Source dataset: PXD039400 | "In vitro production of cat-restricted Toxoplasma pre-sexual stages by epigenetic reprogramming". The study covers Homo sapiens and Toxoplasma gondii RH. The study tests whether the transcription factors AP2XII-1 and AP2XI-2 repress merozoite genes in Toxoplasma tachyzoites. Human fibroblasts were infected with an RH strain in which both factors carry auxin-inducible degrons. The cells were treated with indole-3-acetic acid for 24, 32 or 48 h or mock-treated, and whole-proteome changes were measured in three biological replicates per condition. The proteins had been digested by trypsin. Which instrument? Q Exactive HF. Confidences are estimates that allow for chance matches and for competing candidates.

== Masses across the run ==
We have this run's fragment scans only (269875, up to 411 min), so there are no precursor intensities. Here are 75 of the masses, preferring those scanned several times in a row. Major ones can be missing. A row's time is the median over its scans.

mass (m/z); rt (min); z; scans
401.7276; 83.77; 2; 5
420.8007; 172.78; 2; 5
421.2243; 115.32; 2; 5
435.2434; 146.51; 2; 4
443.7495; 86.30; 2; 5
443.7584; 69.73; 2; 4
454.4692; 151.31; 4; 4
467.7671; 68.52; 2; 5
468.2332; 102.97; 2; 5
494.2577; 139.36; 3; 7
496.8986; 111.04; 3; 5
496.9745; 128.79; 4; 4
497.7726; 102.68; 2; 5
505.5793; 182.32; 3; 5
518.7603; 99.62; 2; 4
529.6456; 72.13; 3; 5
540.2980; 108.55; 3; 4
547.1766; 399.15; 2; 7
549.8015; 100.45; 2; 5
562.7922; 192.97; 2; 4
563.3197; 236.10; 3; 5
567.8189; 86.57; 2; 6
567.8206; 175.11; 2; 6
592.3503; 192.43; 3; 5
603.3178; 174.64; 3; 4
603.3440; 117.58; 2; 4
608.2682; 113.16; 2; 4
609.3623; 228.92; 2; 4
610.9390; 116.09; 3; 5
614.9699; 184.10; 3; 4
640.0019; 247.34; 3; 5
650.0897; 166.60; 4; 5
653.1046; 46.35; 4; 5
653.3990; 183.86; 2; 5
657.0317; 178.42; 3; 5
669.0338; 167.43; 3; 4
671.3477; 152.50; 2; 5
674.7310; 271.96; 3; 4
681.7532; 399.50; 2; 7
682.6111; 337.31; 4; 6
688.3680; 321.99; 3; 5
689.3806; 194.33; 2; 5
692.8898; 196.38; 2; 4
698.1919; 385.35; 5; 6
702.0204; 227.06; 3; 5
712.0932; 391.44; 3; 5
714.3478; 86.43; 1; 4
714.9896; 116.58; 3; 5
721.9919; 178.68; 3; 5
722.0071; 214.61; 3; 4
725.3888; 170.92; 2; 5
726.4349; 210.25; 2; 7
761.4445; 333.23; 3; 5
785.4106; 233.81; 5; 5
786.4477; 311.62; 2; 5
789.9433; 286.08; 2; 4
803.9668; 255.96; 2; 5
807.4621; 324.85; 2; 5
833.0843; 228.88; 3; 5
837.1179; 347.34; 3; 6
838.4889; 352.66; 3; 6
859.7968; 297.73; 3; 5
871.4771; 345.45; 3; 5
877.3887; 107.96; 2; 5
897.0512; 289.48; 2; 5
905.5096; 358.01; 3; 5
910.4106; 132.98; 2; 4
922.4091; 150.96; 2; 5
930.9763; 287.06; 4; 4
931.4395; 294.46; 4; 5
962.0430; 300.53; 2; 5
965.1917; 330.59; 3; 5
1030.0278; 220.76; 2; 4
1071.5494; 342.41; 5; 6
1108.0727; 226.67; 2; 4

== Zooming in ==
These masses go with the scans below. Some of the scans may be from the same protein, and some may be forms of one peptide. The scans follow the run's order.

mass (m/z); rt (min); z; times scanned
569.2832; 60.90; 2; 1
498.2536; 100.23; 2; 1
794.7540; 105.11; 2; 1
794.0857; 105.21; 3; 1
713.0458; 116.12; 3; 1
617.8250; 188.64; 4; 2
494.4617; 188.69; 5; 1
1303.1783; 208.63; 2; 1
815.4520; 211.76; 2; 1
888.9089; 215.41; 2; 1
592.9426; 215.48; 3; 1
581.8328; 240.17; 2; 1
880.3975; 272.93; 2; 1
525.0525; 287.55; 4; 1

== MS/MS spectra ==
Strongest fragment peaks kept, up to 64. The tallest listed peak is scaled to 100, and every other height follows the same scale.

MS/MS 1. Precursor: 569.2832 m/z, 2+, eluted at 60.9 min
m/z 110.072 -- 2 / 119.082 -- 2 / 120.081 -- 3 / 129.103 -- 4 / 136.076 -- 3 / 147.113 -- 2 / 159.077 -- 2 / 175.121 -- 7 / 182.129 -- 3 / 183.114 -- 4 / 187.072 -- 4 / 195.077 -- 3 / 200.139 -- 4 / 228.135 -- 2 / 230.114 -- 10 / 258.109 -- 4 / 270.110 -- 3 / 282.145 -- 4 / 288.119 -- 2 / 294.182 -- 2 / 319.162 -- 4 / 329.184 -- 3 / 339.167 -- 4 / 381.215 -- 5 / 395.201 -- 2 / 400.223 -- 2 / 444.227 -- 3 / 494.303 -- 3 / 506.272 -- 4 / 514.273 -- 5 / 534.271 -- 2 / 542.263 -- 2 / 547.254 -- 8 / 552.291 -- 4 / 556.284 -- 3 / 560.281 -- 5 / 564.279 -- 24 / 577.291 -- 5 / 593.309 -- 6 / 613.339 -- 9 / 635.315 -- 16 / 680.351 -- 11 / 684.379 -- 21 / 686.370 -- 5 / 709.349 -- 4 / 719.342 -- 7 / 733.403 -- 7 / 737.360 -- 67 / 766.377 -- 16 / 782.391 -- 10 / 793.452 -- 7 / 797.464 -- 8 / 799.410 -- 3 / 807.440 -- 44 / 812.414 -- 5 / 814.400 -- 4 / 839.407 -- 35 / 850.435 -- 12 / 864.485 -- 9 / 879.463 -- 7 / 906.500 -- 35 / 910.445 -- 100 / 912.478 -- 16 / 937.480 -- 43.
Proposed peptides:
* AESLGSSPFSR: confident, 99%
Peaks accounted for: 175.121 is y1, 506.272 is y4, 593.309 is y5, 737.360 is y7, 850.435 is y8, 937.480 is y9, 288.119 is b3, 719.342 is y7-H2O, 270.110 is b3-H2O, 560.281 is prec-H2O++, 120.081 is immonium F

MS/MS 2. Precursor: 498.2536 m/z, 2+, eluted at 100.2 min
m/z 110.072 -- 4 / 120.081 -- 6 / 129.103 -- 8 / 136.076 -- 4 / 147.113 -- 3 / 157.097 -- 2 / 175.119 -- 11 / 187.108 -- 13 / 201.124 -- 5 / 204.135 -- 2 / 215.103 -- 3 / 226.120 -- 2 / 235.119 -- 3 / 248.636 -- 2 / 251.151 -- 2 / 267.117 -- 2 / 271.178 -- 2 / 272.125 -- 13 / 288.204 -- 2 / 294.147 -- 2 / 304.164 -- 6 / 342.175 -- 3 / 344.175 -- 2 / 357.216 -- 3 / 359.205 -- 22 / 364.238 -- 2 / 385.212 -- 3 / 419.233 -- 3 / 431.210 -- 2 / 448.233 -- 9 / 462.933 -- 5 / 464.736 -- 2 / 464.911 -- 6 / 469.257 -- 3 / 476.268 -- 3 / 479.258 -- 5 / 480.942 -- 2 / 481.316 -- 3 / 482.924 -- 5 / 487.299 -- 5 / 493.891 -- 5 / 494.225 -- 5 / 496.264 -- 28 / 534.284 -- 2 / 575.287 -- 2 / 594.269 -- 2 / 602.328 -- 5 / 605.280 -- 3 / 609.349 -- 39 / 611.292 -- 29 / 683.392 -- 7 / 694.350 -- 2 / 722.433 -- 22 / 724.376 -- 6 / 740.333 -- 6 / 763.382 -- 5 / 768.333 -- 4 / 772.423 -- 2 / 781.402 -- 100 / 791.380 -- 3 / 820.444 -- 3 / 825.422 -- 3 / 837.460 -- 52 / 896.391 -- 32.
Proposed peptides:
* DVGLYSWR: confident, 99%
Peaks accounted for: 175.119 is y1, 448.233 is y3, 611.292 is y4, 724.376 is y5, 781.402 is y6, 215.103 is b2, 272.125 is b3, 385.212 is b4, 344.175 is y2-NH3, 431.210 is y3-NH3, 594.269 is y4-NH3, 187.108 is a2, 357.216 is a4, 136.076 is immonium Y

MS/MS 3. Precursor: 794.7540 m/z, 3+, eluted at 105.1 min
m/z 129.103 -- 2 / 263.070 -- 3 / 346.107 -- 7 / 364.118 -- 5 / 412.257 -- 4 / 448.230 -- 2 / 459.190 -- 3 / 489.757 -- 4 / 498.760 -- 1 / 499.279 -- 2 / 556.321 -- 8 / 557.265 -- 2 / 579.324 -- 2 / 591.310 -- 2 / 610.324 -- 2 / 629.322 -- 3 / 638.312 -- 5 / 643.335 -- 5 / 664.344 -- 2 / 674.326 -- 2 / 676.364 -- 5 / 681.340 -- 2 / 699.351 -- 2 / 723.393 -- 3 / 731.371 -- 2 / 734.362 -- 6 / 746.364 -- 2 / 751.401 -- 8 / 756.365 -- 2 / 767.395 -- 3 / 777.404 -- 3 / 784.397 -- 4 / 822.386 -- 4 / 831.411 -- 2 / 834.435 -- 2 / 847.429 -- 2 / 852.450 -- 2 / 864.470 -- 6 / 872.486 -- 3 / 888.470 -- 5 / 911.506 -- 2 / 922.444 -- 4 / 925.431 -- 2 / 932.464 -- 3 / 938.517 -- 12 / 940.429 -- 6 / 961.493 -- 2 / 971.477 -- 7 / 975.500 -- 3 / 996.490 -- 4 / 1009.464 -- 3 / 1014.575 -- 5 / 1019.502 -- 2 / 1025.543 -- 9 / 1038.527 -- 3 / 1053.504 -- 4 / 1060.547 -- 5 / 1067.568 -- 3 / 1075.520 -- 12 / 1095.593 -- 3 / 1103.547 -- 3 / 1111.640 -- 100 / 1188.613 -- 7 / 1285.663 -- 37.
Proposed peptides:
* DKGGISVTHTVPLNNIDEETIK at M+2: fairly confident, 90%
Peaks accounted for: 734.362 is y6, 847.429 is y7, 961.493 is y8, 1075.520 is y9, 1188.613 is y10, 1285.663 is y11, 643.335 is y11++, 448.230 is b9++, 498.760 is b10++, 1095.593 is b11, 767.395 is b15++, 129.103 is y1-H2O, 1060.547 is y20-NH3++, 489.757 is b10-H2O++

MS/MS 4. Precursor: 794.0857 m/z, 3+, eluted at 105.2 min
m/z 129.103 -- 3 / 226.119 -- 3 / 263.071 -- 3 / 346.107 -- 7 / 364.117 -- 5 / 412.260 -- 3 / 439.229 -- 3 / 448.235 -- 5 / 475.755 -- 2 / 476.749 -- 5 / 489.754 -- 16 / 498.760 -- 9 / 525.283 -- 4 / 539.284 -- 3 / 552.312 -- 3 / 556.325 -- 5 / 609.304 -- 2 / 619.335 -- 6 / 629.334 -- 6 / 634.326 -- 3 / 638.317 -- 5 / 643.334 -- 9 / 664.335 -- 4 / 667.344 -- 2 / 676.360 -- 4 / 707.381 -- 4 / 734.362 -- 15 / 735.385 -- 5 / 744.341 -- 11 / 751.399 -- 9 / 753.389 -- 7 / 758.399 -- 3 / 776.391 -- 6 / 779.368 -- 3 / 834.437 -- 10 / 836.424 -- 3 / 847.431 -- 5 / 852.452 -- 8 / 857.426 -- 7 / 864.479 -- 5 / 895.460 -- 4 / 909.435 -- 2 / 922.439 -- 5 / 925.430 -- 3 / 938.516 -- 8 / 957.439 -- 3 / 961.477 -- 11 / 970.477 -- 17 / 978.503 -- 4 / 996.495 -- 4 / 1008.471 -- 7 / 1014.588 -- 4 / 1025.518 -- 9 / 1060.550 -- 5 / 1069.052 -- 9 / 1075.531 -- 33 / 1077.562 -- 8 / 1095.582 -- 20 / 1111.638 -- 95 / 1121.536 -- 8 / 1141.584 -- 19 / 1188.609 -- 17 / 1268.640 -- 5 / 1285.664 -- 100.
Proposed peptides:
* DKGGISVTHTVPLNNIDEETIK: confident, 99%
Peaks accounted for: 619.335 is y5, 734.362 is y6, 847.431 is y7, 961.477 is y8, 1075.531 is y9, 1188.609 is y10, 1285.664 is y11, 643.334 is y11++, 1069.052 is y20++, 758.399 is b8, 895.460 is b9, 448.235 is b9++, 996.495 is b10, 498.760 is b10++, 1095.582 is b11, 129.103 is y1-H2O, 1268.640 is y11-NH3, 634.326 is y11-H2O++, 1060.550 is y20-NH3++, 226.119 is b2-H2O, 439.229 is b9-H2O++, 978.503 is b10-H2O, 489.754 is b10-H2O++, 1077.562 is b11-H2O, 539.284 is b11-H2O++, 552.312 is int. PLNNI, 667.344 is int. PLNNID

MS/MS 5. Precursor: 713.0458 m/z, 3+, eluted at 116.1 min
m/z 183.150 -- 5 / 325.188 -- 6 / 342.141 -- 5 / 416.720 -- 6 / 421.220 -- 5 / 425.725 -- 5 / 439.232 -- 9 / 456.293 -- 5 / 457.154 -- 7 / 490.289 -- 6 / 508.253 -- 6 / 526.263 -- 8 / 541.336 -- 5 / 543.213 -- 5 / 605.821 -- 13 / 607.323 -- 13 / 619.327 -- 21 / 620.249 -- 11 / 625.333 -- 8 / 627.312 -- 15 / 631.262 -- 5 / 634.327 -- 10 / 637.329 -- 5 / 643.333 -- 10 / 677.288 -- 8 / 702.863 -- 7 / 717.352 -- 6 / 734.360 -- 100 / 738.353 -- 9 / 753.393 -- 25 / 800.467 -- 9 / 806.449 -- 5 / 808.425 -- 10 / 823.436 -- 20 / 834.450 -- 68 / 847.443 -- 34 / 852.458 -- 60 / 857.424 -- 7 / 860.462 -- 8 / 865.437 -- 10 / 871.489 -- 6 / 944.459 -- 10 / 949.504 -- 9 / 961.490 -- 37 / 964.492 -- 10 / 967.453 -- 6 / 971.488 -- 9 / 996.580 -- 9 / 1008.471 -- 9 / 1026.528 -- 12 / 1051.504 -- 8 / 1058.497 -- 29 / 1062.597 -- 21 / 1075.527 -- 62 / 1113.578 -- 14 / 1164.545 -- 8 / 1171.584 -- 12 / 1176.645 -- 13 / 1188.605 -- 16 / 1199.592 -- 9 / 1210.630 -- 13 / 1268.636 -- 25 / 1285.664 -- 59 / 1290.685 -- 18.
Relative to scan 4, this peptide measures about 243.12 Da lighter. Recurring here: that scan's y5, y6, y7, y8, y9, y10, y11 and y11++. Shifted by that mass: scan 4's b10 to 753.393 (b8 here), b11 to 852.458 (b9 here).
Proposed peptides:
* GGISVTHTVPLNNIDEETIK: fairly confident, 90%
Peaks accounted for: 490.289 is y4, 619.327 is y5, 734.360 is y6, 847.443 is y7, 961.490 is y8, 1075.527 is y9, 1188.605 is y10, 1285.664 is y11, 643.333 is y11++, 753.393 is b8, 852.458 is b9, 949.504 is b10, 1062.597 is b11, 1176.645 is b12, 1290.685 is b13, 944.459 is y8-NH3, 1058.497 is y9-NH3, 1171.584 is y10-NH3, 1268.636 is y11-NH3, 634.327 is b7-H2O, 834.450 is b9-H2O, 637.329 is b13-NH3++, 325.188 is int. PLN, 439.232 is int. VTHT

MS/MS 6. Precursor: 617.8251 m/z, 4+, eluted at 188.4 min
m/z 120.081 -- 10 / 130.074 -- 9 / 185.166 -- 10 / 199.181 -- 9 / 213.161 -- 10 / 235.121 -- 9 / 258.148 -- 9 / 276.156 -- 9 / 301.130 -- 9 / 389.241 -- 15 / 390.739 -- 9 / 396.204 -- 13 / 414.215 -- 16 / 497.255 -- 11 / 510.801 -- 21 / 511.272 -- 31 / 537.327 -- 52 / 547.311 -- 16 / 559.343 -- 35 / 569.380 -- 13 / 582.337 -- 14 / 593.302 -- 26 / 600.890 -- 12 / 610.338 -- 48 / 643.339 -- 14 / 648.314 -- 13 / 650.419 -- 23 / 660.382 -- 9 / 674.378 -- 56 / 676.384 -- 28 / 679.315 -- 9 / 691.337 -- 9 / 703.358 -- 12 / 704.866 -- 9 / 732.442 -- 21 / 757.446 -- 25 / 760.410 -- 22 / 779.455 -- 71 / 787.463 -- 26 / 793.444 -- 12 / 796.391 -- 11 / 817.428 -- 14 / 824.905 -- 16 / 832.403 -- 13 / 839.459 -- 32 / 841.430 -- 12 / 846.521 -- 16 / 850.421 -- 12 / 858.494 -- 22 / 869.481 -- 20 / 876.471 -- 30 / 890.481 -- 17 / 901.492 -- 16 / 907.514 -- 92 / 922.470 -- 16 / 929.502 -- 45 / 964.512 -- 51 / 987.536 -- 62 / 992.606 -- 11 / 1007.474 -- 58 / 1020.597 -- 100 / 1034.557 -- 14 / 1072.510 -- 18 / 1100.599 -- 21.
Proposed peptides:
* VPHYIPISAHHEWNLDGLLEK: confident, 99%
Peaks accounted for: 276.156 is y2, 389.241 is y3, 559.343 is y5, 674.378 is y6, 787.463 is y7, 901.492 is y8, 824.905 is y14++, 497.255 is b4, 610.338 is b5, 907.514 is b8, 841.430 is b14++, 258.148 is y2-H2O, 832.403 is b14-H2O++, 414.215 is int. HYI, 511.272 is int. PHYI

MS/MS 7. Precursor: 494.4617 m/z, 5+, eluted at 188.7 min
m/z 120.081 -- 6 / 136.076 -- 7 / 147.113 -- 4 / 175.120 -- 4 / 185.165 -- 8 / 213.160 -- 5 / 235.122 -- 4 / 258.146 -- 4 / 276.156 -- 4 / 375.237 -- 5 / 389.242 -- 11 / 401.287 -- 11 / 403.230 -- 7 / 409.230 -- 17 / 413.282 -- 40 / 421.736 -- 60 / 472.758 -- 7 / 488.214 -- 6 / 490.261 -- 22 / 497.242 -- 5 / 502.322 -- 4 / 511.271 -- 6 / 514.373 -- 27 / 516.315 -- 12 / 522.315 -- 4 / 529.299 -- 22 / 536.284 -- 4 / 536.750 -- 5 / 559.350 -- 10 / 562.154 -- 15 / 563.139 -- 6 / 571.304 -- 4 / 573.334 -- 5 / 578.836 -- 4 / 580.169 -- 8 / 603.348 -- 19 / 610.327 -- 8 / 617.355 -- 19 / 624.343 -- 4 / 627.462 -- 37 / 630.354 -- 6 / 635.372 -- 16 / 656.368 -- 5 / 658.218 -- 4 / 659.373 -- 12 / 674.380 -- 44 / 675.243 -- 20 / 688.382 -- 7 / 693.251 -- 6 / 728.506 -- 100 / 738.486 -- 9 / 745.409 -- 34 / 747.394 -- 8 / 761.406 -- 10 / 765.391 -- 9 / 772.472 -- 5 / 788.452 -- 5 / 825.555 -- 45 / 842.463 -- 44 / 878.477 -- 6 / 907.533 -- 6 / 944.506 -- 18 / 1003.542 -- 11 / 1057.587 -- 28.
Same neutral mass as scan 6, in a different charge state and at about the same time. Recurring here: that scan's b4, b5, y2, y3, y5 and y6.
Proposed peptides:
* VPHYIPISAHHEWNLDGLLEK: fairly confident, 90%
Peaks accounted for: 147.113 is y1, 276.156 is y2, 389.242 is y3, 502.322 is y4, 559.350 is y5, 674.380 is y6, 497.242 is b4, 610.327 is b5, 258.146 is y2-H2O, 656.368 is y6-H2O, 136.076 is immonium Y
Probably co-isolated: YPTLLLLR (2+), giving 175.120 is y1, 401.287 is y3, 514.373 is y4, 627.462 is y5, 728.506 is y6, 825.555 is y7

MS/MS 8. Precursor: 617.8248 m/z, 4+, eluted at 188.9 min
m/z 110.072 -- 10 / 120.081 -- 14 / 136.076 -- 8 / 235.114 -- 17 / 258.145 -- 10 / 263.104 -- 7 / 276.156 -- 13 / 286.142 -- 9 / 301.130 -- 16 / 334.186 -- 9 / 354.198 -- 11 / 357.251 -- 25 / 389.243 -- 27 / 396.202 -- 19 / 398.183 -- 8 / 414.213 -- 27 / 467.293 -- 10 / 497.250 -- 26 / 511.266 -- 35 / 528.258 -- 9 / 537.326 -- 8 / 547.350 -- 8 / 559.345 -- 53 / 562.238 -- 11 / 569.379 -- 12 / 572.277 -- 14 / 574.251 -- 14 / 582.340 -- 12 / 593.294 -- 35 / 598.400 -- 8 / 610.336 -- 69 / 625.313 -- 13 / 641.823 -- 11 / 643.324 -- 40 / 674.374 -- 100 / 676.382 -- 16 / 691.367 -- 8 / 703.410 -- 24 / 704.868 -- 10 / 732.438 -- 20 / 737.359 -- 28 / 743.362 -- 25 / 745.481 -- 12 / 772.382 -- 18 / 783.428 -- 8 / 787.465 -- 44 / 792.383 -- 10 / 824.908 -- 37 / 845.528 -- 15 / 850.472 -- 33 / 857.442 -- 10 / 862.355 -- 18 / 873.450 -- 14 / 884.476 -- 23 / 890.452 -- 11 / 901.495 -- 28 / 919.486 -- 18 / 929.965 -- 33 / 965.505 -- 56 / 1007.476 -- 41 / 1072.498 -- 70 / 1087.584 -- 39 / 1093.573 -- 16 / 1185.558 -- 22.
The same precursor as scan 6. The peaks in common include scan 6's b5, y2, y3, y5, y6, y7, y8 and y14++.
Proposed peptides:
* VPHYIPISAHHEWNLDGLLEK: confident, 99%
Peaks accounted for: 276.156 is y2, 389.243 is y3, 559.345 is y5, 674.374 is y6, 787.465 is y7, 901.495 is y8, 1087.584 is y9, 824.908 is y14++, 929.965 is y16++, 334.186 is b3, 497.250 is b4, 610.336 is b5, 354.198 is b6++, 691.367 is b12++, 258.145 is y2-H2O, 884.476 is y8-NH3, 737.359 is y12-NH3++, 772.382 is y13-H2O++, 582.340 is a5, 286.142 is int. LDG, 301.130 is int. HY, 398.183 is int. PHY, 414.213 is int. HYI, 511.266 is int. PHYI, 110.072 is immonium H, 136.076 is immonium Y

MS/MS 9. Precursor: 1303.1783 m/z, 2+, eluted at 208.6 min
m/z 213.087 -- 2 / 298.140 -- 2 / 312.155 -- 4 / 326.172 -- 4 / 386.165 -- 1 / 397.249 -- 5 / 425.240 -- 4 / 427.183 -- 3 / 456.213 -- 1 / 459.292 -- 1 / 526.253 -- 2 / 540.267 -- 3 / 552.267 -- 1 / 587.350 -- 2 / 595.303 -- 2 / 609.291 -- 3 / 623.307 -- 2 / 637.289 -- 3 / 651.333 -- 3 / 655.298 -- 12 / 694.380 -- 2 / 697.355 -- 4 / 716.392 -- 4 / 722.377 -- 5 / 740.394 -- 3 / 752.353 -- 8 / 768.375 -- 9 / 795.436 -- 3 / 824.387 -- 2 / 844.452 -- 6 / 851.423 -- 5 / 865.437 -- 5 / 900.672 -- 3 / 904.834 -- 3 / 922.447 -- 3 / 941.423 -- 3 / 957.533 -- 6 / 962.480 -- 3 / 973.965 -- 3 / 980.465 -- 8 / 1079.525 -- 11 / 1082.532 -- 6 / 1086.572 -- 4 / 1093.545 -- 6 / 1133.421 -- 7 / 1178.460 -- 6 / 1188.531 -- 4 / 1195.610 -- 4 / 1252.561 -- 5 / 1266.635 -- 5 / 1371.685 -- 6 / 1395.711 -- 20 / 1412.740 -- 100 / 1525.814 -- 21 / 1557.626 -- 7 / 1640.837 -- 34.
Proposed peptides:
* VPDLPEAELDLPTQELQEQQLAK at M+1: confident, 99%
Peaks accounted for: 459.292 is y4, 587.350 is y5, 716.392 is y6, 844.452 is y7, 957.533 is y8, 1086.572 is y9, 1412.740 is y12, 1525.814 is y13, 1640.837 is y14, 312.155 is b3, 425.240 is b4, 651.333 is b6, 722.377 is b7, 851.423 is b8, 1079.525 is b10, 1395.711 is y12-NH3, 1195.610 is y21-H2O++, 694.380 is a7, 213.087 is int. PD, 298.140 is int. PEA, 326.172 is int. PDL, 386.165 is int. QEQ, 427.183 is int. PEAE, 540.267 is int. PEAEL, 552.267 is int. PDLPE, 623.307 is int. PDLPEA, 697.355 is int. PTQELQ

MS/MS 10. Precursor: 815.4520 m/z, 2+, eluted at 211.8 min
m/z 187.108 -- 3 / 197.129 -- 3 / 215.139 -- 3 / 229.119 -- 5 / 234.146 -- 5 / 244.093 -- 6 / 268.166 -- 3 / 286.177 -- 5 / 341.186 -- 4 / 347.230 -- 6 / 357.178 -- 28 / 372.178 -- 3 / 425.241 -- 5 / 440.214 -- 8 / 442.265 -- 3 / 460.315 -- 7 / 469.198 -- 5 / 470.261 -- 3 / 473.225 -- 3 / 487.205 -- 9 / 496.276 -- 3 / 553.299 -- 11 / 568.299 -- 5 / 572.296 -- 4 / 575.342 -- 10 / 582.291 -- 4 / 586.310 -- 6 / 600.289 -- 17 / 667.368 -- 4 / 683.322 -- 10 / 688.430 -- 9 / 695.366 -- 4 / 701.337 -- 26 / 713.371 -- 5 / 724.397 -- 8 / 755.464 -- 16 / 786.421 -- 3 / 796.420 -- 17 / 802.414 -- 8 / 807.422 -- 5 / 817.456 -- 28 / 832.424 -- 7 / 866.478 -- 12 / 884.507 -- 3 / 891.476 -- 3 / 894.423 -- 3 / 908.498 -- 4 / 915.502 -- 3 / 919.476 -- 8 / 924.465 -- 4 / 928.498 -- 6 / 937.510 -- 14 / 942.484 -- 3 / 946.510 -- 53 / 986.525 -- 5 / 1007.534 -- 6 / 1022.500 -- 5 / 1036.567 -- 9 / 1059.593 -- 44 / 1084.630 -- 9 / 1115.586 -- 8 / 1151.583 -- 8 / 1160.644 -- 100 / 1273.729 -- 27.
Proposed peptides:
* IDQITIEELDIISK: confident, 99%
Peaks accounted for: 234.146 is y2, 347.230 is y3, 460.315 is y4, 575.342 is y5, 688.430 is y6, 946.510 is y8, 1059.593 is y9, 1160.644 is y10, 1273.729 is y11, 229.119 is b2, 357.178 is b3, 470.261 is b4, 942.484 is b8, 928.498 is y8-H2O, 553.299 is b5-H2O, 667.368 is b6-NH3, 924.465 is b8-H2O, 442.265 is a4, 197.129 is int. IT-H2O, 215.139 is int. IT, 244.093 is int. DQ, 372.178 is int. IEE, 473.225 is int. TIEE, 487.205 is int. EELD

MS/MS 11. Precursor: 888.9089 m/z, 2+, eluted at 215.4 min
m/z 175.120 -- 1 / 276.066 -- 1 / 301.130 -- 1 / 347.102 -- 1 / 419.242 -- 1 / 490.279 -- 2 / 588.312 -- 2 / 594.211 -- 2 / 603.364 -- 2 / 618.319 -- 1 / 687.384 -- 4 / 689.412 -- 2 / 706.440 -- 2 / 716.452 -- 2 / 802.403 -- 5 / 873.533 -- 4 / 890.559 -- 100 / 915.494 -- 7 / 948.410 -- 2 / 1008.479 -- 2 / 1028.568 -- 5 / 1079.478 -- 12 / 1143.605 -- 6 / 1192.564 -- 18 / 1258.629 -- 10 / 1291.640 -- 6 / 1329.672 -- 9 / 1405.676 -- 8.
Proposed peptides:
* C(cam)DATADDIIDVIEGNR: confident, 99%
Peaks accounted for: 175.120 is y1, 588.312 is y5, 687.384 is y6, 802.403 is y7, 915.494 is y8, 1028.568 is y9, 1143.605 is y10, 1258.629 is y11, 1329.672 is y12, 276.066 is b2, 347.102 is b3

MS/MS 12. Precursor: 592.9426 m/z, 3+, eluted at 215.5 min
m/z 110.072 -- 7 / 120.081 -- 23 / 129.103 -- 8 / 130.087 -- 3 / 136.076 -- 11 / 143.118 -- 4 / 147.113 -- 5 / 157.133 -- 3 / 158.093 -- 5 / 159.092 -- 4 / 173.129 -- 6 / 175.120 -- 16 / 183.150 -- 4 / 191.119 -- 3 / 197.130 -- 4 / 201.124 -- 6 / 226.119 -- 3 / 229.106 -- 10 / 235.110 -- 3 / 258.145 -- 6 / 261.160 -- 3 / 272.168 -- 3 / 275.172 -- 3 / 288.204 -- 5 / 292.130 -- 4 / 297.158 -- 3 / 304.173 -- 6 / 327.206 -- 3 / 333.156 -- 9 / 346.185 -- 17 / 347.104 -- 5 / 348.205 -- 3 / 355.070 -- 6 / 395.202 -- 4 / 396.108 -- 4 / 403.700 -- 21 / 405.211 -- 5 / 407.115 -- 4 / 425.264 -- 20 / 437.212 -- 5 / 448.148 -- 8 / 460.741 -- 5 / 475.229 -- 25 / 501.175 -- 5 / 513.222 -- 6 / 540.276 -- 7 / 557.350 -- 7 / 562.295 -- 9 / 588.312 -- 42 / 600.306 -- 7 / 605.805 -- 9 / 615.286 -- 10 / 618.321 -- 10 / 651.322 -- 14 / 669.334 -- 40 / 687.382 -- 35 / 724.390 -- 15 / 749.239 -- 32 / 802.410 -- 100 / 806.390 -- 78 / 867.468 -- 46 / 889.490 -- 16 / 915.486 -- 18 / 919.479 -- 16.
The same neutral mass as scan 11, at another charge and at about the same time. The peaks in common include scan 11's b3, y1, y5, y6, y7 and y8.
Proposed peptides:
* C(cam)DATADDIIDVIEGNR: confident, 99%
Peaks accounted for: 175.120 is y1, 346.185 is y3, 475.229 is y4, 588.312 is y5, 687.382 is y6, 802.410 is y7, 915.486 is y8, 347.104 is b3, 448.148 is b4, 749.239 is b7, 158.093 is y1-NH3, 501.175 is b5-H2O
Probably co-isolated: NAFAC(cam)FDEEASGFIHEDHLR (4+), giving 288.204 is y2, 333.156 is b3, 425.264 is y3, 669.334 is y5, 806.390 is y6, 919.479 is y7

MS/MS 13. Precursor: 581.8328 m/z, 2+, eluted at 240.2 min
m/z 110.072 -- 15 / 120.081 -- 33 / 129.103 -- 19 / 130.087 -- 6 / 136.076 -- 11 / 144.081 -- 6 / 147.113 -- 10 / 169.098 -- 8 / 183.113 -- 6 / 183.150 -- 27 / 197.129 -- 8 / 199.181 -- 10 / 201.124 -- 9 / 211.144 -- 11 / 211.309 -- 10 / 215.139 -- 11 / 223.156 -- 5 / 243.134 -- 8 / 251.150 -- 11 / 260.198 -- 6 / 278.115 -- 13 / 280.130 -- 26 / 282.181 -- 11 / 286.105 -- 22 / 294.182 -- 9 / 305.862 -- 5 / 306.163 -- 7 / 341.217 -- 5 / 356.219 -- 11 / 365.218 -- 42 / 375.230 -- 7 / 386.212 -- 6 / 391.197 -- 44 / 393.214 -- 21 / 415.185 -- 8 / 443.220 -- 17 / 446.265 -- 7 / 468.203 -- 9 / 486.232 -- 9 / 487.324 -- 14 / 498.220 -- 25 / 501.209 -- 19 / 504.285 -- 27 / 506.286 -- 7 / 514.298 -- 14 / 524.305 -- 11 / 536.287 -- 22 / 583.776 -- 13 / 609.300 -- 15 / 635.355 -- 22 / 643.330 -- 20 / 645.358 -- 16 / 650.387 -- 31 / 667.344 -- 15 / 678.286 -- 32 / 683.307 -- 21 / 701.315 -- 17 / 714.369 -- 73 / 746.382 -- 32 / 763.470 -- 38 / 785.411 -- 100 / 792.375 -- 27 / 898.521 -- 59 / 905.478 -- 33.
Proposed peptides: no peptide assigned

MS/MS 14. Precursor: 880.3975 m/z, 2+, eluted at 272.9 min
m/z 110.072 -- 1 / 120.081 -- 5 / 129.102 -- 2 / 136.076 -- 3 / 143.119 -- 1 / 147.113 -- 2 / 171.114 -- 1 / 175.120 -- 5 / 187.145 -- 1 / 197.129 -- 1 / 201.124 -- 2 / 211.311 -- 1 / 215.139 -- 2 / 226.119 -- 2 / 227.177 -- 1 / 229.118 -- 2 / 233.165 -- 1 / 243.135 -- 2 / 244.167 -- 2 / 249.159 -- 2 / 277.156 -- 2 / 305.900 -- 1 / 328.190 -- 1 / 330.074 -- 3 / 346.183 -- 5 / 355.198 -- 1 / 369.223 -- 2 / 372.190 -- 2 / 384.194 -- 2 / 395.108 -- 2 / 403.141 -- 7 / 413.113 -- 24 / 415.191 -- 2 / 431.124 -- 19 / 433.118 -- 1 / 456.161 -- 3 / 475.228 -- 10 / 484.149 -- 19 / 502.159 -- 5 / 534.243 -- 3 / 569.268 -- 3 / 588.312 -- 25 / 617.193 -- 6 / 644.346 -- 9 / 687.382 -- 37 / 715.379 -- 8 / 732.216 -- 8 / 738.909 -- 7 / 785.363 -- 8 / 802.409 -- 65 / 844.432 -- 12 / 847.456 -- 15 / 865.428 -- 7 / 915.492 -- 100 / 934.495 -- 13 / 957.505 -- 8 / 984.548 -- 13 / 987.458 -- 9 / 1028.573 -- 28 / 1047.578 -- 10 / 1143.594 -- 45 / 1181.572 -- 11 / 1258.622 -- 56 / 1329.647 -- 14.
Relative to scan 11, this peptide measures about 17.02 Da lighter. The peaks in common include scan 11's y5, y6, y7, y8, y9, y10, y11 and y12. Shifted by that mass: that scan's b3 to 330.074.
Proposed peptides:
* C(pyrocam)DATADDIIDVIEGNR: leaning, 70%
Peaks accounted for: 175.120 is y1, 346.183 is y3, 475.228 is y4, 588.312 is y5, 687.382 is y6, 802.409 is y7, 915.492 is y8, 1028.573 is y9, 1143.594 is y10, 1258.622 is y11, 1329.647 is y12, 330.074 is b3, 431.124 is b4, 502.159 is b5, 617.193 is b6, 732.216 is b7, 413.113 is b4-H2O, 484.149 is b5-H2O, 201.124 is int. DI-CO, 215.139 is int. IE-CO, 227.177 is int. II, 229.118 is int. DI, 243.135 is int. IE, 328.190 is int. IDV

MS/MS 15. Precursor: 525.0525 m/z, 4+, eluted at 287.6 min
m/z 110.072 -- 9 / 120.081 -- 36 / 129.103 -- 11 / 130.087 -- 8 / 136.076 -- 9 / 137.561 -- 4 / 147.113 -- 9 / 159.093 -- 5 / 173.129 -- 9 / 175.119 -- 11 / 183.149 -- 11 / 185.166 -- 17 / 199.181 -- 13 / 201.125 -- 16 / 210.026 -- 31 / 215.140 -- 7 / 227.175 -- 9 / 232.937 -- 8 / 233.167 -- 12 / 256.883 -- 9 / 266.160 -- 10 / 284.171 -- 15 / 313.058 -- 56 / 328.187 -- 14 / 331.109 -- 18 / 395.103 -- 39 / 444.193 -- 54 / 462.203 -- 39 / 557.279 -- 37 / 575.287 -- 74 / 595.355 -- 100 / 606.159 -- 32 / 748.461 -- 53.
Proposed peptides:
* TC(cam)SLILIVLDVM(ox)KPITHK: fairly confident, 90%
Peaks accounted for: 147.113 is y1, 284.171 is y2, 595.355 is y5, 462.203 is b4, 575.287 is b5, 129.103 is y1-H2O, 130.087 is y1-NH3, 266.160 is y2-H2O, 331.109 is b3-H2O, 444.193 is b4-H2O, 557.279 is b5-H2O, 173.129 is int. SL-CO, 199.181 is int. LI-CO, 201.125 is int. SL, 215.140 is int. IT, 227.175 is int. LI, 328.187 is int. VLD, 110.072 is immonium H

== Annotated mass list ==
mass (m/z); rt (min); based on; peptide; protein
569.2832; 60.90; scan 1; AESLGSSPFSR; DUF803 domain-containing protein (A0A125YVS5)
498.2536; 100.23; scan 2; DVGLYSWR; DUF803 domain-containing protein (A0A125YVS5)
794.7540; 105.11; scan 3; DKGGISVTHTVPLNNIDEETIK at M+2; Developmentally-regulated GTP-binding protein 1 (B9PNY3)
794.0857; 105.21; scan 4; DKGGISVTHTVPLNNIDEETIK; Developmentally-regulated GTP-binding protein 1 (B9PNY3)
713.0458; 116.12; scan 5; GGISVTHTVPLNNIDEETIK; Developmentally-regulated GTP-binding protein 1 (B9PNY3)
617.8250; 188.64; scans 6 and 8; VPHYIPISAHHEWNLDGLLEK; Developmentally-regulated GTP-binding protein 1 (B9PNY3)
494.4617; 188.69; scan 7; VPHYIPISAHHEWNLDGLLEK; Developmentally-regulated GTP-binding protein 1 (B9PNY3)
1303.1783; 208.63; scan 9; VPDLPEAELDLPTQELQEQQLAK at M+1; DUF803 domain-containing protein (A0A125YVS5)
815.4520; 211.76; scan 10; IDQITIEELDIISK; Developmentally-regulated GTP-binding protein 1 (B9PNY3)
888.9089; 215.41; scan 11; C(cam)DATADDIIDVIEGNR; Developmentally-regulated GTP-binding protein 1 (B9PNY3)
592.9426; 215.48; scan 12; C(cam)DATADDIIDVIEGNR; Developmentally-regulated GTP-binding protein 1 (B9PNY3)
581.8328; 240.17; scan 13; not assigned; -
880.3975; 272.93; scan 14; C(pyrocam)DATADDIIDVIEGNR (uncertain); Developmentally-regulated GTP-binding protein 1 (B9PNY3), if the peptide is right
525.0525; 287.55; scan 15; TC(cam)SLILIVLDVM(ox)KPITHK; Developmentally-regulated GTP-binding protein 1 (B9PNY3)

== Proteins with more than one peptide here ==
- Scans 1, 2 and 9: 3 peptides of DUF803 domain-containing protein (BN1205_096730, A0A125YVS5, Toxoplasma gondii). These scans cover residues 287-294, 556-578 and 671-681 of its 814 residues.
- Scans 3, 4, 5, 6, 7, 8, 10, 11, 12 and 15: 6 peptides of Developmentally-regulated GTP-binding protein 1 (BN1205_104020, B9PNY3, Toxoplasma gondii). These scans cover residues 141-158, 185-206, 223-238 and 250-284 of its 367 residues. Scan 14 may belong here too.